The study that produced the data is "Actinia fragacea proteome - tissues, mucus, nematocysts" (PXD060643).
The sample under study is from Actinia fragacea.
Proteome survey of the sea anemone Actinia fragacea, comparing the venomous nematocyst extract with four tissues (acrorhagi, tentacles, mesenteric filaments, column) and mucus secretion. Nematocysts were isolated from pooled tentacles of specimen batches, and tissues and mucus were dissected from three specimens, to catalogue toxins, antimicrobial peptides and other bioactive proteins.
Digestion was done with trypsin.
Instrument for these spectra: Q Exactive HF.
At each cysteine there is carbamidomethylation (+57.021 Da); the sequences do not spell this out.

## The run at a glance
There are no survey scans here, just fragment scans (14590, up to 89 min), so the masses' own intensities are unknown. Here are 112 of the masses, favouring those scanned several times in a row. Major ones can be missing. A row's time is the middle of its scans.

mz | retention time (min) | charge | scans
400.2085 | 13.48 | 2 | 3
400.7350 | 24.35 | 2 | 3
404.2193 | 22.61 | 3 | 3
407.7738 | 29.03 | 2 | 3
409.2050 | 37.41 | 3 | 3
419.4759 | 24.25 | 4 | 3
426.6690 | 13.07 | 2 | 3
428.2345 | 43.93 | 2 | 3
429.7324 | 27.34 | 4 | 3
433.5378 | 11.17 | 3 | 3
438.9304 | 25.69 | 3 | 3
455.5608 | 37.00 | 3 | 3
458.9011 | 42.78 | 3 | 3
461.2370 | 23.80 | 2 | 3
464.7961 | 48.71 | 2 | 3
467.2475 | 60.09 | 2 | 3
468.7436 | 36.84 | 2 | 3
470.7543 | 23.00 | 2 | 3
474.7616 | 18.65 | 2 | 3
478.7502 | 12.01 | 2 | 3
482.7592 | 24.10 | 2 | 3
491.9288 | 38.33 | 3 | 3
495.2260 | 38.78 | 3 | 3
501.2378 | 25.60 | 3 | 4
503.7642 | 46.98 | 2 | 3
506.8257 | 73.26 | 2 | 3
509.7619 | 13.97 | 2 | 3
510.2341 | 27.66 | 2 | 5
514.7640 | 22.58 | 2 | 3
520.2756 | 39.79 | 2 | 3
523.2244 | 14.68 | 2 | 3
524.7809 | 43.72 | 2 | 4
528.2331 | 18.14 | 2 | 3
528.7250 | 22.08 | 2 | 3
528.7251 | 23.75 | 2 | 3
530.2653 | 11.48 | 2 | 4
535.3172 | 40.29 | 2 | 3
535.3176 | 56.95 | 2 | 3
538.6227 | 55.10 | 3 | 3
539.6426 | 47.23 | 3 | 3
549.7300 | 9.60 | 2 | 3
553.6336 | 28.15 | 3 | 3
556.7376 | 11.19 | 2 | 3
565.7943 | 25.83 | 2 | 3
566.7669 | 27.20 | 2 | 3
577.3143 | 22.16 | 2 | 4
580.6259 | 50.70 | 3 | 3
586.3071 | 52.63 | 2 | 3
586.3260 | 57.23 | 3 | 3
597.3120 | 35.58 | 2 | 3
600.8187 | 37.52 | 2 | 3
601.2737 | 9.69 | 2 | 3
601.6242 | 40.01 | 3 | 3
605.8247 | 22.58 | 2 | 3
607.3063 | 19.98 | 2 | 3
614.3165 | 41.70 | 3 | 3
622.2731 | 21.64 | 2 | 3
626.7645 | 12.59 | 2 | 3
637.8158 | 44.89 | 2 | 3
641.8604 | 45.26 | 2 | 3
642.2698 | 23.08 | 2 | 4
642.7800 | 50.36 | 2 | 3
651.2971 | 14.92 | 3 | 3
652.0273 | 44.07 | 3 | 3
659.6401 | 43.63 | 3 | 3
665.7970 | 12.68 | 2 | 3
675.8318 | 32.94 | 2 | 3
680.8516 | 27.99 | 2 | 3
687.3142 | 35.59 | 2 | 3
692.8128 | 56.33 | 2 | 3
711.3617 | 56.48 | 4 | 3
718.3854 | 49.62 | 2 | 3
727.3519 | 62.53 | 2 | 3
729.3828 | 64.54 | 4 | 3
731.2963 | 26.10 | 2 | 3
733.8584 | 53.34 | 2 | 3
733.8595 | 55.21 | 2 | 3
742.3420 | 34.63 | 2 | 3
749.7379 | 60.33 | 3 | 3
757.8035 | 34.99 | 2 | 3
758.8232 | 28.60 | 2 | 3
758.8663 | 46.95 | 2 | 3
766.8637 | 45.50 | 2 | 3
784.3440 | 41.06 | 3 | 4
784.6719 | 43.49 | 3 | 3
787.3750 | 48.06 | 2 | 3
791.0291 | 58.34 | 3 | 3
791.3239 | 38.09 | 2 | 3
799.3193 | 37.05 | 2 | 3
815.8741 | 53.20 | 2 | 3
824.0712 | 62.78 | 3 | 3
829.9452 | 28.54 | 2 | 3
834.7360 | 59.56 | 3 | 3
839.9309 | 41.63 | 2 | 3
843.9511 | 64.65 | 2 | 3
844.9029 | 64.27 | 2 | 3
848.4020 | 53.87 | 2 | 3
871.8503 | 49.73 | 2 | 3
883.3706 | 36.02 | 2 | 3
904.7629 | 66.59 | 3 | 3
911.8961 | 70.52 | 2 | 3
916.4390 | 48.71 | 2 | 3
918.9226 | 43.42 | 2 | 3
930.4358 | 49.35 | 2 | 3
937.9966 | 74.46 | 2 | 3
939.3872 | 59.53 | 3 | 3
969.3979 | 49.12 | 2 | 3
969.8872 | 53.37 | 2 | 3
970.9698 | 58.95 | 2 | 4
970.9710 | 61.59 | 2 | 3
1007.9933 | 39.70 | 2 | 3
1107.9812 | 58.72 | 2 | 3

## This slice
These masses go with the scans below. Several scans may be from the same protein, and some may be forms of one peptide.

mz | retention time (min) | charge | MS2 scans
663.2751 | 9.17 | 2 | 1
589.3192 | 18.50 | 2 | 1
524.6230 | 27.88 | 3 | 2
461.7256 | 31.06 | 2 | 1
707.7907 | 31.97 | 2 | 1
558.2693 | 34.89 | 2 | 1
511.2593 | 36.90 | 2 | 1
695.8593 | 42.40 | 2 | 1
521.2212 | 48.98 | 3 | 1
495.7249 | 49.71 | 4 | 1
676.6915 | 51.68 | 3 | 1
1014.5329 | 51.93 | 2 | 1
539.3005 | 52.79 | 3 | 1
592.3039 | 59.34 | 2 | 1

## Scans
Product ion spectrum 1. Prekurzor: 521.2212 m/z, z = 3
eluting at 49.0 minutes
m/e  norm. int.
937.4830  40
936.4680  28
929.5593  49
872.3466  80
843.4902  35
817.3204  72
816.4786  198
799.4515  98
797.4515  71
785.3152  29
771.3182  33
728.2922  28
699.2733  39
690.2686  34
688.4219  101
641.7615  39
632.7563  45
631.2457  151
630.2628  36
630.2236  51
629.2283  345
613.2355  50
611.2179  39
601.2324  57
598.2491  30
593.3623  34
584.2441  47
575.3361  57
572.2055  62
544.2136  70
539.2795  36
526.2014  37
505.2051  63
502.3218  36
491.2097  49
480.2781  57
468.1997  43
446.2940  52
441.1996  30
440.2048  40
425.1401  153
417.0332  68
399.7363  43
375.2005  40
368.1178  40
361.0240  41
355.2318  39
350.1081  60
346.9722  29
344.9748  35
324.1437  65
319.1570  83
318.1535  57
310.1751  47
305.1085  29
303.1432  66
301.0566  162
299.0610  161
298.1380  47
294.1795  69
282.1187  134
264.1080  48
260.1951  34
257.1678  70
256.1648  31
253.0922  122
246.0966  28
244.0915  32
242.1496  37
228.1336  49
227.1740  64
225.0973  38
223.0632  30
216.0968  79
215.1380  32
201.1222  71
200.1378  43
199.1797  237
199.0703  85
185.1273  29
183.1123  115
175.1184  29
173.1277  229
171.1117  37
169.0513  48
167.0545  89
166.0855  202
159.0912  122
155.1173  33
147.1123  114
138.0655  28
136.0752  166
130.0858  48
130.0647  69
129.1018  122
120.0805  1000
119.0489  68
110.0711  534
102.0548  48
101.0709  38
Ranked matches: {"HDDGFGVGSHWSNF": "99%"}
Ions assigned: 110.0711 is Imm-H; 120.0805 is Imm-F; 159.0912 is Imm-W; 166.0855 is y1; 225.0973 is a2; 253.0922 is b2; 264.1080 is int GSH-H2O; 282.1187 is int GSH; 350.1081 is b3-H2O; 368.1178 is b3; 425.1401 is b4; 468.1997 is int GSHW; 505.2051 is b10²⁺; 544.2136 is a5; 572.2055 is b5; 598.2491 is b11²⁺; 601.2324 is a6; 611.2179 is b6-H2O; 629.2283 is b6; 632.7563 is b12-H2O²⁺; 641.7615 is b12²⁺; 690.2686 is b13-NH3²⁺; 728.2922 is b7; 785.3152 is b8; 817.3204 is y7-NH3; 872.3466 is b9

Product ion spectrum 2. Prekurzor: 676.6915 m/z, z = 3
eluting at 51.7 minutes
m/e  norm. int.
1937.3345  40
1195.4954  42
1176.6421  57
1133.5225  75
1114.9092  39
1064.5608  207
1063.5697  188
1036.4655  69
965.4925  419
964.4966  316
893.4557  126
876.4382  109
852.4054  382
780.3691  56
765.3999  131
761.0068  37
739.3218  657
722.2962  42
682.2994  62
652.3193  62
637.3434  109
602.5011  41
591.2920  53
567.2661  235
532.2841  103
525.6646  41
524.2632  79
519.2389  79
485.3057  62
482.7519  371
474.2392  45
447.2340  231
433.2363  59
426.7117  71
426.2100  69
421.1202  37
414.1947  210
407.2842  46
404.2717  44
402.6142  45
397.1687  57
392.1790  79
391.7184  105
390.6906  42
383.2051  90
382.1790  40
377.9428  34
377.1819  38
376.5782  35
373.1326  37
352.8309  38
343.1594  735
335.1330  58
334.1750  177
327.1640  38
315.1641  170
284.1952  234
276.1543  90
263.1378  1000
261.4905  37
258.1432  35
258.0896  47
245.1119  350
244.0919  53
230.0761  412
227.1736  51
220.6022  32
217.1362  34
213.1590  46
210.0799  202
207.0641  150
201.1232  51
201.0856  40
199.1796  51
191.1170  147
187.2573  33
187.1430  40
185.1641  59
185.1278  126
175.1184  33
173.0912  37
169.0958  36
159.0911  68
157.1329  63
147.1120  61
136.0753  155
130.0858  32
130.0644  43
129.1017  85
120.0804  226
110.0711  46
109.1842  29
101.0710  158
Ranked matches: {"IMAHAIQQAVLLGYNEEK": "98%"}
Ions assigned: 101.0710 is Imm-Q; 110.0711 is Imm-H; 129.1017 is y1-H2O; 130.0858 is y1-NH3; 136.0753 is Imm-Y; 147.1120 is y1; 217.1362 is a2; 258.1432 is y2-H2O; 276.1543 is y2; 284.1952 is int AVL; 334.1750 is int LGY; 335.1330 is int GYN; 373.1326 is int NEE; 383.2051 is b7²⁺; 426.7117 is y7²⁺; 447.2340 is b8²⁺; 474.2392 is b9-NH3²⁺; 482.7519 is b9²⁺; 519.2389 is y4; 524.2632 is b5; 532.2841 is b10²⁺; 637.3434 is b6; 682.2994 is y5; 722.2962 is y6-NH3; 739.3218 is y6; 765.3999 is b7; 852.4054 is y7; 876.4382 is b8-NH3; 893.4557 is b8; 964.4966 is b9; 965.4925 is y8; 1063.5697 is b10; 1064.5608 is y9; 1176.6421 is b11

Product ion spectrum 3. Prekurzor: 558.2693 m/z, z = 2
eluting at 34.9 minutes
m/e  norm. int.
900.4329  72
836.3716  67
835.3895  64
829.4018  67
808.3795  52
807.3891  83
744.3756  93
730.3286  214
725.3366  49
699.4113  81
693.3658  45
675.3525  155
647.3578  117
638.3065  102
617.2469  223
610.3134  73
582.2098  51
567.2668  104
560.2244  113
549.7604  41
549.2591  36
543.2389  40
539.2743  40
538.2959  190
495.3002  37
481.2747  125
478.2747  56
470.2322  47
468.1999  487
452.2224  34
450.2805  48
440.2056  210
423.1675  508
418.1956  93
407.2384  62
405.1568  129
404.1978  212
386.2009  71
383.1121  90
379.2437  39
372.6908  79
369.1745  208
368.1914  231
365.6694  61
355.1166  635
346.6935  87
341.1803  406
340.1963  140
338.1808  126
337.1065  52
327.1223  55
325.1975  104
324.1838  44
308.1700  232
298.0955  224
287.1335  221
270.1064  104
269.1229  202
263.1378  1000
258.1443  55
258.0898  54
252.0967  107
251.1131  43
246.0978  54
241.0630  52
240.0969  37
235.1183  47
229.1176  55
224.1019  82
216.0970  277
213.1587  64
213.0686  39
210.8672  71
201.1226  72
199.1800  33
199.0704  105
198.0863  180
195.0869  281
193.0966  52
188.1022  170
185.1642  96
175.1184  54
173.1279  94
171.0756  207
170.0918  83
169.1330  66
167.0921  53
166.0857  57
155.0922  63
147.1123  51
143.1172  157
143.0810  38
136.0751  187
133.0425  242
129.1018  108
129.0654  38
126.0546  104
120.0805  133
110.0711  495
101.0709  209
Ranked matches: {"QSAVIGHCPF": "99%"}
Ions assigned: 101.0709 is a1; 110.0711 is Imm-H; 120.0805 is Imm-F; 133.0425 is Imm-C(cam); 166.0857 is y1; 167.0921 is int GH-CO; 185.1642 is int VI-CO; 188.1022 is a2; 195.0869 is int GH; 198.0863 is b2-H2O; 199.0704 is b2-NH3; 213.1587 is int VI; 216.0970 is b2; 258.0898 is int CP; 258.1443 is int SAV; 263.1378 is y2; 269.1229 is b3-H2O; 270.1064 is b3-NH3; 287.1335 is b3; 298.0955 is int HC; 308.1700 is int IGH; 338.1808 is b7-H2O²⁺; 355.1166 is int GHC; 365.6694 is y6²⁺; 368.1914 is b4-H2O; 369.1745 is b4-NH3; 386.2009 is b4; 405.1568 is y3-H2O; 407.2384 is int VIGH; 418.1956 is b8-H2O²⁺; 423.1675 is y3; 468.1999 is int IGHC; 481.2747 is b5-H2O; 538.2959 is b6-H2O; 539.2743 is b6-NH3; 549.2591 is prec-H2O²⁺; 549.7604 is prec-H2O²⁺ 13C; 560.2244 is y4; 617.2469 is y5; 675.3525 is b7-H2O; 693.3658 is b7; 730.3286 is y6; 829.4018 is y7; 835.3895 is b8-H2O; 836.3716 is b8-NH3; 900.4329 is y8

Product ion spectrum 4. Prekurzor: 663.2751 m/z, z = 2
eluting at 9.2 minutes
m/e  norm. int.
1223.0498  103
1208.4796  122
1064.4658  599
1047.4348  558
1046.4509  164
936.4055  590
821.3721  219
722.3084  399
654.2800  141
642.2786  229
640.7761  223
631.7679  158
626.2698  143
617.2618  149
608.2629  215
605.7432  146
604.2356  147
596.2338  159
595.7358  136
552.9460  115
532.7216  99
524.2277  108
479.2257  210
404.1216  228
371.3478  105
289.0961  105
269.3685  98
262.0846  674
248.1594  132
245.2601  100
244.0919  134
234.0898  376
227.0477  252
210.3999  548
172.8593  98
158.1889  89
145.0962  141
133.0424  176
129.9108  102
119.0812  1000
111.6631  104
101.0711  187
Ranked matches: {"TCQDVNECATK": "99%"}
Ions assigned: 101.0711 is Imm-Q; 133.0424 is Imm-C(cam); 234.0898 is a2; 244.0919 is int QD; 248.1594 is y2; 262.0846 is b2; 289.0961 is int CQ; 404.1216 is int CQD; 479.2257 is y4; 604.2356 is b5; 608.2629 is y5; 722.3084 is y6; 821.3721 is y7; 936.4055 is y8; 1046.4509 is y9-H2O; 1047.4348 is y9-NH3; 1064.4658 is y9

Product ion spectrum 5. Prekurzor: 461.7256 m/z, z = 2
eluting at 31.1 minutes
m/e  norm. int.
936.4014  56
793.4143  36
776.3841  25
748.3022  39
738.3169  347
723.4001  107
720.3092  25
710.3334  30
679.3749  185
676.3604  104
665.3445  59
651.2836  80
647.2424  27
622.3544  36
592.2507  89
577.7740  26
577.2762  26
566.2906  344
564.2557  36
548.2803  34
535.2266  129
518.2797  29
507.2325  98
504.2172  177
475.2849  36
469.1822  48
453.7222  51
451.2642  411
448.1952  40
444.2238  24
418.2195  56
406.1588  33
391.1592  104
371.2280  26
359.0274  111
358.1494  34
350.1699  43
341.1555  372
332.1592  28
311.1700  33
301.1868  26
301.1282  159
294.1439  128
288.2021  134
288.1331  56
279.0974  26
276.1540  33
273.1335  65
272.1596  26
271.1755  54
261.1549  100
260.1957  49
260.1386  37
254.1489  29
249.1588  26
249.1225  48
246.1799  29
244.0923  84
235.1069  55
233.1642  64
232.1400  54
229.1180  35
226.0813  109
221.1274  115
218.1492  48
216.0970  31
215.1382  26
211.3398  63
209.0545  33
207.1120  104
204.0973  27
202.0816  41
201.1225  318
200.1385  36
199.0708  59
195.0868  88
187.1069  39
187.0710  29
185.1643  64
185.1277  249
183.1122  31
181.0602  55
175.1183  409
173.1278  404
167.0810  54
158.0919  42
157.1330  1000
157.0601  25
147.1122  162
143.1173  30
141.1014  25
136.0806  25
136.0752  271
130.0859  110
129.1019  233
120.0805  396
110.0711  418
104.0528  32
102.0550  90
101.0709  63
Ranked matches: {"ALSFYHGQ": "99%"}
Ions assigned: 101.0709 is Imm-Q; 110.0711 is Imm-H; 120.0805 is Imm-F; 136.0752 is Imm-Y; 157.1330 is a2; 185.1277 is b2; 187.0710 is y2-NH3; 204.0973 is y2; 254.1489 is b3-H2O; 272.1596 is b3; 341.1555 is y3; 358.1494 is int YHG; 448.1952 is int FYH; 504.2172 is y4; 535.2266 is int SFYH; 651.2836 is y5; 720.3092 is y6-H2O; 738.3169 is y6

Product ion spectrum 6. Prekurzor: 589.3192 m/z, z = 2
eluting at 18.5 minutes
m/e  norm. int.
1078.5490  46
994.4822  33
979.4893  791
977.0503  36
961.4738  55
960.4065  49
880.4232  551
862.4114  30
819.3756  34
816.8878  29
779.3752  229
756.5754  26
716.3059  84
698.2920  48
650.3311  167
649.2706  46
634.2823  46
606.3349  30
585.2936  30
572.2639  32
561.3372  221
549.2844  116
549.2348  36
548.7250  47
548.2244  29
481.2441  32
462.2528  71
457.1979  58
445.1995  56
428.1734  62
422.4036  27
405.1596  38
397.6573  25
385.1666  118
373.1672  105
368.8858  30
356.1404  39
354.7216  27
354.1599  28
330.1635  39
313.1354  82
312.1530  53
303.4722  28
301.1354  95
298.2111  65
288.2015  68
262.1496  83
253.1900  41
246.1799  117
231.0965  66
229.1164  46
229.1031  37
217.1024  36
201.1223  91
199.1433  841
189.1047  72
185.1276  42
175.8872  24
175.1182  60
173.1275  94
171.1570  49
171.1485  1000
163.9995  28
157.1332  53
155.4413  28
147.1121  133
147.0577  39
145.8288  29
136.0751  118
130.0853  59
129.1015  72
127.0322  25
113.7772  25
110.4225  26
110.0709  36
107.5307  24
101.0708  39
Ranked matches: {"VVVTETSSEVK": "99%"}
Ions assigned: 129.1015 is y1-H2O; 130.0853 is y1-NH3; 147.1121 is y1; 171.1485 is a2; 173.1275 is int VT-CO; 199.1433 is b2; 201.1223 is int VT; 229.1164 is int EV; 231.0965 is int TE; 246.1799 is y2; 298.2111 is b3; 312.1530 is int VTE-H2O; 330.1635 is int VTE; 405.1596 is int ETSS; 462.2528 is y4; 481.2441 is y9-H2O²⁺; 549.2844 is y5; 650.3311 is y6; 779.3752 is y7; 862.4114 is y8-H2O; 880.4232 is y8; 961.4738 is y9-H2O; 979.4893 is y9; 1078.5490 is y10

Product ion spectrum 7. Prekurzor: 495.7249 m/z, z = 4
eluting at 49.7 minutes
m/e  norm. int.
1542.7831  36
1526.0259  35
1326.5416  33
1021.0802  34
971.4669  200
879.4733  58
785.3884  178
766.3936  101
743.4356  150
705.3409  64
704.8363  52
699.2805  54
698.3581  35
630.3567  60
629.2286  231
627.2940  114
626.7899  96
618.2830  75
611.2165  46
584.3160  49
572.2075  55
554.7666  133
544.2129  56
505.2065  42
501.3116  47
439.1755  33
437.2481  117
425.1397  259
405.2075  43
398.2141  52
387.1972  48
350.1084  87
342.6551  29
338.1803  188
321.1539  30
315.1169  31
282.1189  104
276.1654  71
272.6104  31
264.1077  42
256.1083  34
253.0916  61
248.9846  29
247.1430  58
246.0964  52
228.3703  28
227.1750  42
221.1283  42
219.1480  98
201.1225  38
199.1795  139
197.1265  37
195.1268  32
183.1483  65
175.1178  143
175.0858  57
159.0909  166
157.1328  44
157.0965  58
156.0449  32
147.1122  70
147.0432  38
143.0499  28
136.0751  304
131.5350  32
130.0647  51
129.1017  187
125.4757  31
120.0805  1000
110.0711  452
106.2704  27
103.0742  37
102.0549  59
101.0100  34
Compared with scan 1, this peptide measures about 418.23 Da heavier. The peaks in common include scan 1's b2, b4, b5, b6 and b10²⁺. Moved by the same mass: scan 1's y1 to 584.3160 (y4 here).
Ranked matches: {"HDDGFGVGSHWSNFVYR": "99%"}
Ions assigned: 110.0711 is Imm-H; 120.0805 is Imm-F; 129.1017 is int GV-CO; 136.0751 is Imm-Y; 157.0965 is int GV; 159.0909 is Imm-W; 175.1178 is y1; 219.1480 is int FV-CO; 247.1430 is int FV; 253.0916 is b2; 264.1077 is int GSH-H2O; 282.1189 is int GSH; 315.1169 is b6²⁺; 321.1539 is y2-NH3; 338.1803 is y2; 350.1084 is b3-H2O; 425.1397 is b4; 437.2481 is y3; 505.2065 is b10²⁺; 544.2129 is a5; 554.7666 is y8²⁺; 572.2075 is b5; 584.3160 is y4; 611.2165 is b6-H2O; 618.2830 is y10-NH3²⁺; 626.7899 is y10²⁺; 627.2940 is y10²⁺ 13C; 629.2286 is b6; 698.3581 is y5; 704.8363 is y12²⁺; 705.3409 is y12²⁺ 13C; 785.3884 is y6; 971.4669 is y7

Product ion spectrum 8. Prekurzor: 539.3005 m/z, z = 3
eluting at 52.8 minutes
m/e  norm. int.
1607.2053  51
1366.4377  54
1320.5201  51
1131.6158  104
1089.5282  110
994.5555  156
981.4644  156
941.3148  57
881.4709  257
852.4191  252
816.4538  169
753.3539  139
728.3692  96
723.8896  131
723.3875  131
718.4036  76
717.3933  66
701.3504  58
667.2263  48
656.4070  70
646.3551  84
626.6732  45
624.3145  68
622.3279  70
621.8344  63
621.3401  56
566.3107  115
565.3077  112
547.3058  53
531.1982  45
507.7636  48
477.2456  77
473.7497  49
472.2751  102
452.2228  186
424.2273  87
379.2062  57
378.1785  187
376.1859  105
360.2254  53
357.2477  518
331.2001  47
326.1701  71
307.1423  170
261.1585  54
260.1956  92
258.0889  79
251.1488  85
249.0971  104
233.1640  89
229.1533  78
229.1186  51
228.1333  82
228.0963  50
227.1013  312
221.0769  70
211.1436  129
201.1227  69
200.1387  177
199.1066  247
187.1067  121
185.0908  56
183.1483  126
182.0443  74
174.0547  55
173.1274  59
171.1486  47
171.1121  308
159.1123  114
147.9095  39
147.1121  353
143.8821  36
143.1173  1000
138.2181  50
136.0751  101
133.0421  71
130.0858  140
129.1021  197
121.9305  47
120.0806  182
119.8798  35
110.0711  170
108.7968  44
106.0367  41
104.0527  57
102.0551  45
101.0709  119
Ranked matches: {"AVSVQHIYFVDPLK": "99%"}
Ions assigned: 101.0709 is Imm-Q; 110.0711 is Imm-H; 120.0806 is Imm-F; 129.1021 is y1-H2O; 130.0858 is y1-NH3; 136.0751 is Imm-Y; 143.1173 is a2; 147.1121 is y1; 171.1121 is b2; 260.1956 is y2; 326.1701 is int DPL; 357.2477 is y3; 379.2062 is int QHI; 452.2228 is int SVQH; 472.2751 is y4; 566.3107 is y9²⁺; 621.3401 is y10-H2O²⁺; 622.3279 is b6; 718.4036 is y6; 723.3875 is y12²⁺; 723.8896 is y12²⁺ 13C; 881.4709 is y7; 994.5555 is y8; 1131.6158 is y9

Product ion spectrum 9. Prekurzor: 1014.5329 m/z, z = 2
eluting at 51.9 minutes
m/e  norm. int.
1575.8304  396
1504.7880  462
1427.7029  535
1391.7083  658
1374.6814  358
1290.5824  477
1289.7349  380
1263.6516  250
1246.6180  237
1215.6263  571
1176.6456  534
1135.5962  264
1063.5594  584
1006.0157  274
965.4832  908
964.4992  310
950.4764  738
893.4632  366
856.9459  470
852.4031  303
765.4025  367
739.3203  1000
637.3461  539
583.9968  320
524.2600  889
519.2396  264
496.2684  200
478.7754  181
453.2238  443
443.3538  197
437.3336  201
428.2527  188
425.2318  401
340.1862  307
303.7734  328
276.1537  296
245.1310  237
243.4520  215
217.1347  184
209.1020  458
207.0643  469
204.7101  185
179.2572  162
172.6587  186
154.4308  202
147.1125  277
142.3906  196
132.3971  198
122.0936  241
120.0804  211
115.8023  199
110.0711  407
Same neutral mass as scan 2, in a different charge state and at about the same time. The peaks in common include that scan's b10, b11, y1, y2, y4, y6, y7 and y8.
Ranked matches: {"IMAHAIQQAVLLGYNEEK": "99%"}
Ions assigned: 110.0711 is Imm-H; 147.1125 is y1; 209.1020 is int AH; 217.1347 is a2; 245.1310 is b2; 276.1537 is y2; 425.2318 is a4; 453.2238 is b4; 496.2684 is a5; 519.2396 is y4; 524.2600 is b5; 637.3461 is b6; 739.3203 is y6; 765.4025 is b7; 852.4031 is y7; 856.9459 is y15²⁺; 893.4632 is b8; 964.4992 is b9; 965.4832 is y8; 1006.0157 is prec-NH3²⁺; 1063.5594 is b10; 1135.5962 is y10; 1176.6456 is b11; 1246.6180 is y11-NH3; 1263.6516 is y11; 1289.7349 is b12; 1374.6814 is y12-NH3; 1391.7083 is y12; 1504.7880 is y13; 1575.8304 is y14

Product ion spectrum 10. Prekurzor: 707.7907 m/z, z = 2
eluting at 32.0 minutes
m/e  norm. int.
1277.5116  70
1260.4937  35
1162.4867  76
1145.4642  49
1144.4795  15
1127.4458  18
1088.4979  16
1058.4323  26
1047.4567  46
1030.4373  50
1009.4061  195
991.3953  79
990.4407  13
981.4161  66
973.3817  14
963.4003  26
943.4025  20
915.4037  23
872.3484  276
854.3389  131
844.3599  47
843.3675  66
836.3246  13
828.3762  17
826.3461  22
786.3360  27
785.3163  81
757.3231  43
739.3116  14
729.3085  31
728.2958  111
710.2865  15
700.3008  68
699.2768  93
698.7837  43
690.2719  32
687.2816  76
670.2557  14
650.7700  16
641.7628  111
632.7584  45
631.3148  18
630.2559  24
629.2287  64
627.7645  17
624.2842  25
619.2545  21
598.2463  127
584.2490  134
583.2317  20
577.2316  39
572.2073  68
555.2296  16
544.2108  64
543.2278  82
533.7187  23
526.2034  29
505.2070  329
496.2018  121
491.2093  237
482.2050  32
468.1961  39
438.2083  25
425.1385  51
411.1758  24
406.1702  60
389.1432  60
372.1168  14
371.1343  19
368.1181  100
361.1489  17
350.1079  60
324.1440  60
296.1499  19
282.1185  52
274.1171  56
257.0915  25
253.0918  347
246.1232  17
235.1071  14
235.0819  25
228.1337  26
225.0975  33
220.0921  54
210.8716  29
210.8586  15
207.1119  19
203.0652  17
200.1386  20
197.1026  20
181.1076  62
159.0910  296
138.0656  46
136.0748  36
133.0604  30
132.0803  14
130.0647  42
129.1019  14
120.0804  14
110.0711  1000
Relative to scan 1, this peptide measures about 147.07 Da lighter. The peaks in common include that scan's b5, b6, b7, b8, b9, b10²⁺, b11²⁺ and b12²⁺.
Ranked matches: {"HDDGFGVGSHWSN": "99%"}
Ions assigned: 110.0711 is Imm-H; 120.0804 is Imm-F; 133.0604 is y1; 159.0910 is Imm-W; 203.0652 is y2-NH3; 220.0921 is y2; 225.0975 is a2; 235.0819 is b2-H2O; 246.1232 is int WS-CO; 253.0918 is b2; 274.1171 is int WS; 282.1185 is int GSH; 296.1499 is int HW-CO; 324.1440 is int HW; 350.1079 is b3-H2O; 368.1181 is b3; 389.1432 is y3-NH3; 406.1702 is y3; 411.1758 is int SHW; 425.1385 is b4; 468.1961 is int GSHW; 496.2018 is b10-H2O²⁺; 505.2070 is b10²⁺; 526.2034 is y4-NH3; 543.2278 is y4; 544.2108 is a5; 572.2073 is b5; 598.2463 is b11²⁺; 629.2287 is b6; 630.2559 is y5; 632.7584 is b12-H2O²⁺; 641.7628 is b12²⁺; 670.2557 is y6-NH3; 687.2816 is y6; 698.7837 is prec-H2O²⁺; 699.2768 is prec-NH3²⁺; 700.3008 is a7; 710.2865 is b7-H2O; 728.2958 is b7; 757.3231 is a8; 785.3163 is b8; 826.3461 is y8-NH3; 843.3675 is y8; 844.3599 is a9; 854.3389 is b9-H2O; 872.3484 is b9; 981.4161 is a10; 990.4407 is y9; 991.3953 is b10-H2O; 1009.4061 is b10; 1030.4373 is y10-NH3; 1047.4567 is y10; 1144.4795 is y11-H2O; 1145.4642 is y11-NH3; 1162.4867 is y11; 1260.4937 is y12-NH3; 1277.5116 is y12

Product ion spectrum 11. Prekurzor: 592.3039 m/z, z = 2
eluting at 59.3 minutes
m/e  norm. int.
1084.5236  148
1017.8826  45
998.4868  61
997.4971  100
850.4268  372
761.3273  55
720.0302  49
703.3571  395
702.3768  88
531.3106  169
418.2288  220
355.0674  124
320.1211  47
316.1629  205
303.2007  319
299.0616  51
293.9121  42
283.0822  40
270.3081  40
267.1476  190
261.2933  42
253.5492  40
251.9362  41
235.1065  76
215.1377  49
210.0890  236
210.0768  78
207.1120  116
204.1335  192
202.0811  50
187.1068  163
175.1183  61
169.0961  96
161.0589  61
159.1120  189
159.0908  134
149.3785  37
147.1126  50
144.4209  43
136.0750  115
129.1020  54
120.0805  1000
Ranked matches: {"VSFFGDLDVGK": "99%"}
Ions assigned: 120.0805 is Imm-F; 129.1020 is y1-H2O; 147.1126 is y1; 159.1120 is a2; 169.0961 is b2-H2O; 187.1068 is b2; 204.1335 is y2; 207.1120 is int SF-CO; 235.1065 is int SF; 303.2007 is y3; 316.1629 is b3-H2O; 320.1211 is int FGD; 418.2288 is y4; 531.3106 is y5; 703.3571 is y7; 850.4268 is y8; 997.4971 is y9; 1084.5236 is y10

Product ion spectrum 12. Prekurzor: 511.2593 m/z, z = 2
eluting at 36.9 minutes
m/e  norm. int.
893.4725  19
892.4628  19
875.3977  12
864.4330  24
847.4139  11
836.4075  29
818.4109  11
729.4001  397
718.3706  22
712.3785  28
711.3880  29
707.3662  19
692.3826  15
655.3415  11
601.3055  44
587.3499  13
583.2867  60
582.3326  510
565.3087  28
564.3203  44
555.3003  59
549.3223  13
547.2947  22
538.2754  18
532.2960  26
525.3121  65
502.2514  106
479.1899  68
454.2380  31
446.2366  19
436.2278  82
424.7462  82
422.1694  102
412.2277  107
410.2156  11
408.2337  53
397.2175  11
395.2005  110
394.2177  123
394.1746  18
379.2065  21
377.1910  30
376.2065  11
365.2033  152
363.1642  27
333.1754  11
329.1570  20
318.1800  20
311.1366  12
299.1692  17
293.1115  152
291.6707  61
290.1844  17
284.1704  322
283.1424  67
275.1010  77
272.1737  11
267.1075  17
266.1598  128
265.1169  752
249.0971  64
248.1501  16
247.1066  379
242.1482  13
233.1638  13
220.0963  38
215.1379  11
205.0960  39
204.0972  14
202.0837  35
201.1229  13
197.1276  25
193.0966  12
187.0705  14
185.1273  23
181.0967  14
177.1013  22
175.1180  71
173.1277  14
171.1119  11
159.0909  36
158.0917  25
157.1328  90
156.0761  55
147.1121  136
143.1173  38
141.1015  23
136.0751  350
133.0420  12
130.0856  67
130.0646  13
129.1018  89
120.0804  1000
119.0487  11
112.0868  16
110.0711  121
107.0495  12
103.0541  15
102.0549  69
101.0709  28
Ranked matches: {"EYFGIQHK": "99%"}
Ions assigned: 101.0709 is Imm-Q; 102.0549 is a1; 110.0711 is Imm-H; 120.0804 is Imm-F; 129.1018 is y1-H2O; 130.0856 is y1-NH3; 136.0751 is Imm-Y; 143.1173 is int GI-CO; 147.1121 is y1; 171.1119 is int GI; 177.1013 is int FG-CO; 205.0960 is int FG; 242.1482 is int IQ; 265.1169 is a2; 266.1598 is y2-H2O; 275.1010 is b2-H2O; 283.1424 is int YF-CO; 284.1704 is y2; 291.6707 is y5²⁺; 293.1115 is b2; 299.1692 is int GIQ; 311.1366 is int YF; 318.1800 is int FGI; 365.2033 is y6²⁺; 379.2065 is int IQH; 394.2177 is y3-H2O; 395.2005 is y3-NH3; 412.2277 is y3; 422.1694 is b3-H2O; 436.2278 is int GIQH; 446.2366 is int FGIQ; 479.1899 is b4-H2O; 502.2514 is prec-H2O²⁺; 525.3121 is y4; 565.3087 is y5-NH3; 582.3326 is y5; 712.3785 is y6-NH3; 729.4001 is y6; 875.3977 is b7; 892.4628 is y7; 893.4725 is y7 13C

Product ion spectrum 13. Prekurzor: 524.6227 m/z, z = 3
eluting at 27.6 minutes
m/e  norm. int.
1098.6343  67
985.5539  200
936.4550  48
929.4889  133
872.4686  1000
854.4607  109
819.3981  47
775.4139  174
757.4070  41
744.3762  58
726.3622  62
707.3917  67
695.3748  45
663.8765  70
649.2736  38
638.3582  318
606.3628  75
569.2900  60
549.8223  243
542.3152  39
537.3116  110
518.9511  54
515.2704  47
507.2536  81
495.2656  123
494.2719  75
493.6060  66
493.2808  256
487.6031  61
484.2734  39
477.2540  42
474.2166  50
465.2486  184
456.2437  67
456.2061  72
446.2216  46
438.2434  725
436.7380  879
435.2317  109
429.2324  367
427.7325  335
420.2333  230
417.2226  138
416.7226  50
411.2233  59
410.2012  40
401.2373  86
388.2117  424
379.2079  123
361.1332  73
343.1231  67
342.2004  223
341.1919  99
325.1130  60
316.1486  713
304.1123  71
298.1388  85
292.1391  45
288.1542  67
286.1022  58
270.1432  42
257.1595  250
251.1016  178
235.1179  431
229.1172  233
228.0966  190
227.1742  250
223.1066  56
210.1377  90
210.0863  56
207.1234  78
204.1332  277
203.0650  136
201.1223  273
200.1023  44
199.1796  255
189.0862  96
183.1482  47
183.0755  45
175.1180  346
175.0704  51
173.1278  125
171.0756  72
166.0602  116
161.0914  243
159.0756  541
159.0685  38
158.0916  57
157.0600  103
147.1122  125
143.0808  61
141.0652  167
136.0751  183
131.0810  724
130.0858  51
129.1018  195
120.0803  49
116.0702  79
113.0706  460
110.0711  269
Ranked matches: {"SDASLLLRAAGDQVR": "75%"}
Ions assigned: 158.0916 is y1-NH3; 175.0704 is a2; 175.1180 is y1; 200.1023 is int AAG; 203.0650 is b2; 257.1595 is y2-NH3; 343.1231 is b4-H2O; 361.1332 is b4; 420.2333 is b8-NH3²⁺; 427.7325 is y8-H2O²⁺; 436.7380 is y8²⁺; 446.2216 is a5; 456.2061 is b5-H2O; 474.2166 is b5; 484.2734 is y9-H2O²⁺; 493.2808 is y9²⁺; 518.9511 is prec-NH3³⁺; 549.8223 is y10²⁺; 569.2900 is b6-H2O; 606.3628 is y11²⁺; 854.4607 is y8-H2O; 872.4686 is y8; 985.5539 is y9; 1098.6343 is y10

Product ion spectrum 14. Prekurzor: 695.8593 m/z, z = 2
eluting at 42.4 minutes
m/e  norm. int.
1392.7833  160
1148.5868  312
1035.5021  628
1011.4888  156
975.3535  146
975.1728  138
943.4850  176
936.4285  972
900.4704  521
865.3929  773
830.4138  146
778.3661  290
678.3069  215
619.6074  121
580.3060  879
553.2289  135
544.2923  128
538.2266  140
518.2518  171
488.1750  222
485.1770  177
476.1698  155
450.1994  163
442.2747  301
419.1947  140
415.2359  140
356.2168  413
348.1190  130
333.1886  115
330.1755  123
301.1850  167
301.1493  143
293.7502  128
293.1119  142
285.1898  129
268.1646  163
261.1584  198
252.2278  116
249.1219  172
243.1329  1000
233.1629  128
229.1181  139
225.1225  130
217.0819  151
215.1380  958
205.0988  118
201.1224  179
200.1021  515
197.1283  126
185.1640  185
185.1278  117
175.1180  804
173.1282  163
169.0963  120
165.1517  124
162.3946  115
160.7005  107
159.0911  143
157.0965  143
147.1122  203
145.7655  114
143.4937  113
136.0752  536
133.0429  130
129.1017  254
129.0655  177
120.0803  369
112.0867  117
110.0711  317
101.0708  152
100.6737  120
Ranked matches: no confident match

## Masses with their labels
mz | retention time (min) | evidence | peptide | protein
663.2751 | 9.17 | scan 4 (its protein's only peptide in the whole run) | TCQDVNECATK | Mucin-like protein isoform X1 (A0A6P8H8M9) (rests on one peptide)
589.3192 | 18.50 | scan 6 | VVVTETSSEVK | Glutamic acid-rich protein-like (A0A6P8HPD5)
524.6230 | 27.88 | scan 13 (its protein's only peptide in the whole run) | SDASLLLRAAGDQVR (uncertain) | Fibrocystin-L-like (A0A6P8I6T6), if the peptide is right (rests on one peptide)
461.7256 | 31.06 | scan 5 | ALSFYHGQ | Uncharacterized protein LOC116289070 (A0A6P8H8J2)
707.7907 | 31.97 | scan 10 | HDDGFGVGSHWSN | Uncharacterized protein LOC116289070 (A0A6P8H8J2)
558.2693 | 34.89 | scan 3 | QSAVIGHCPF | Uncharacterized protein LOC116290938 (A0A6P8HMQ5)
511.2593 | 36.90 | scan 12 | EYFGIQHK | Uncharacterized protein LOC116289070 (A0A6P8H8J2)
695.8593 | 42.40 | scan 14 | no label | -
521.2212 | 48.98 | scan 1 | HDDGFGVGSHWSNF | Uncharacterized protein LOC116289070 (A0A6P8H8J2)
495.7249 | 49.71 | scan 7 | HDDGFGVGSHWSNFVYR | Uncharacterized protein LOC116289070 (A0A6P8H8J2)
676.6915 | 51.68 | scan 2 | IMAHAIQQAVLLGYNEEK | Uncharacterized protein LOC116290938 (A0A6P8HMQ5)
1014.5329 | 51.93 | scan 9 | IMAHAIQQAVLLGYNEEK | Uncharacterized protein LOC116290938 (A0A6P8HMQ5)
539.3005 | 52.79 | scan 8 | AVSVQHIYFVDPLK | Uncharacterized protein LOC116296384 (A0A6P8HV12)
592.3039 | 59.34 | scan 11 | VSFFGDLDVGK | Uncharacterized protein LOC116289070 (A0A6P8H8J2)

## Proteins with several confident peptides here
- Scans 1, 5, 7, 10, 11 and 12: 6 peptides of Uncharacterized protein LOC116289070 (LOC116289070, A0A6P8H8J2, Actinia tenebrosa). These scans cover residues 71-81, 139-146, 174-181 and 207-223 of its 265 residues.
- Scans 2, 3 and 9: 2 peptides of Uncharacterized protein LOC116290938 (LOC116290938, A0A6P8HMQ5, Actinia tenebrosa). These scans cover residues 71-88 and 426-435 of its 676 residues.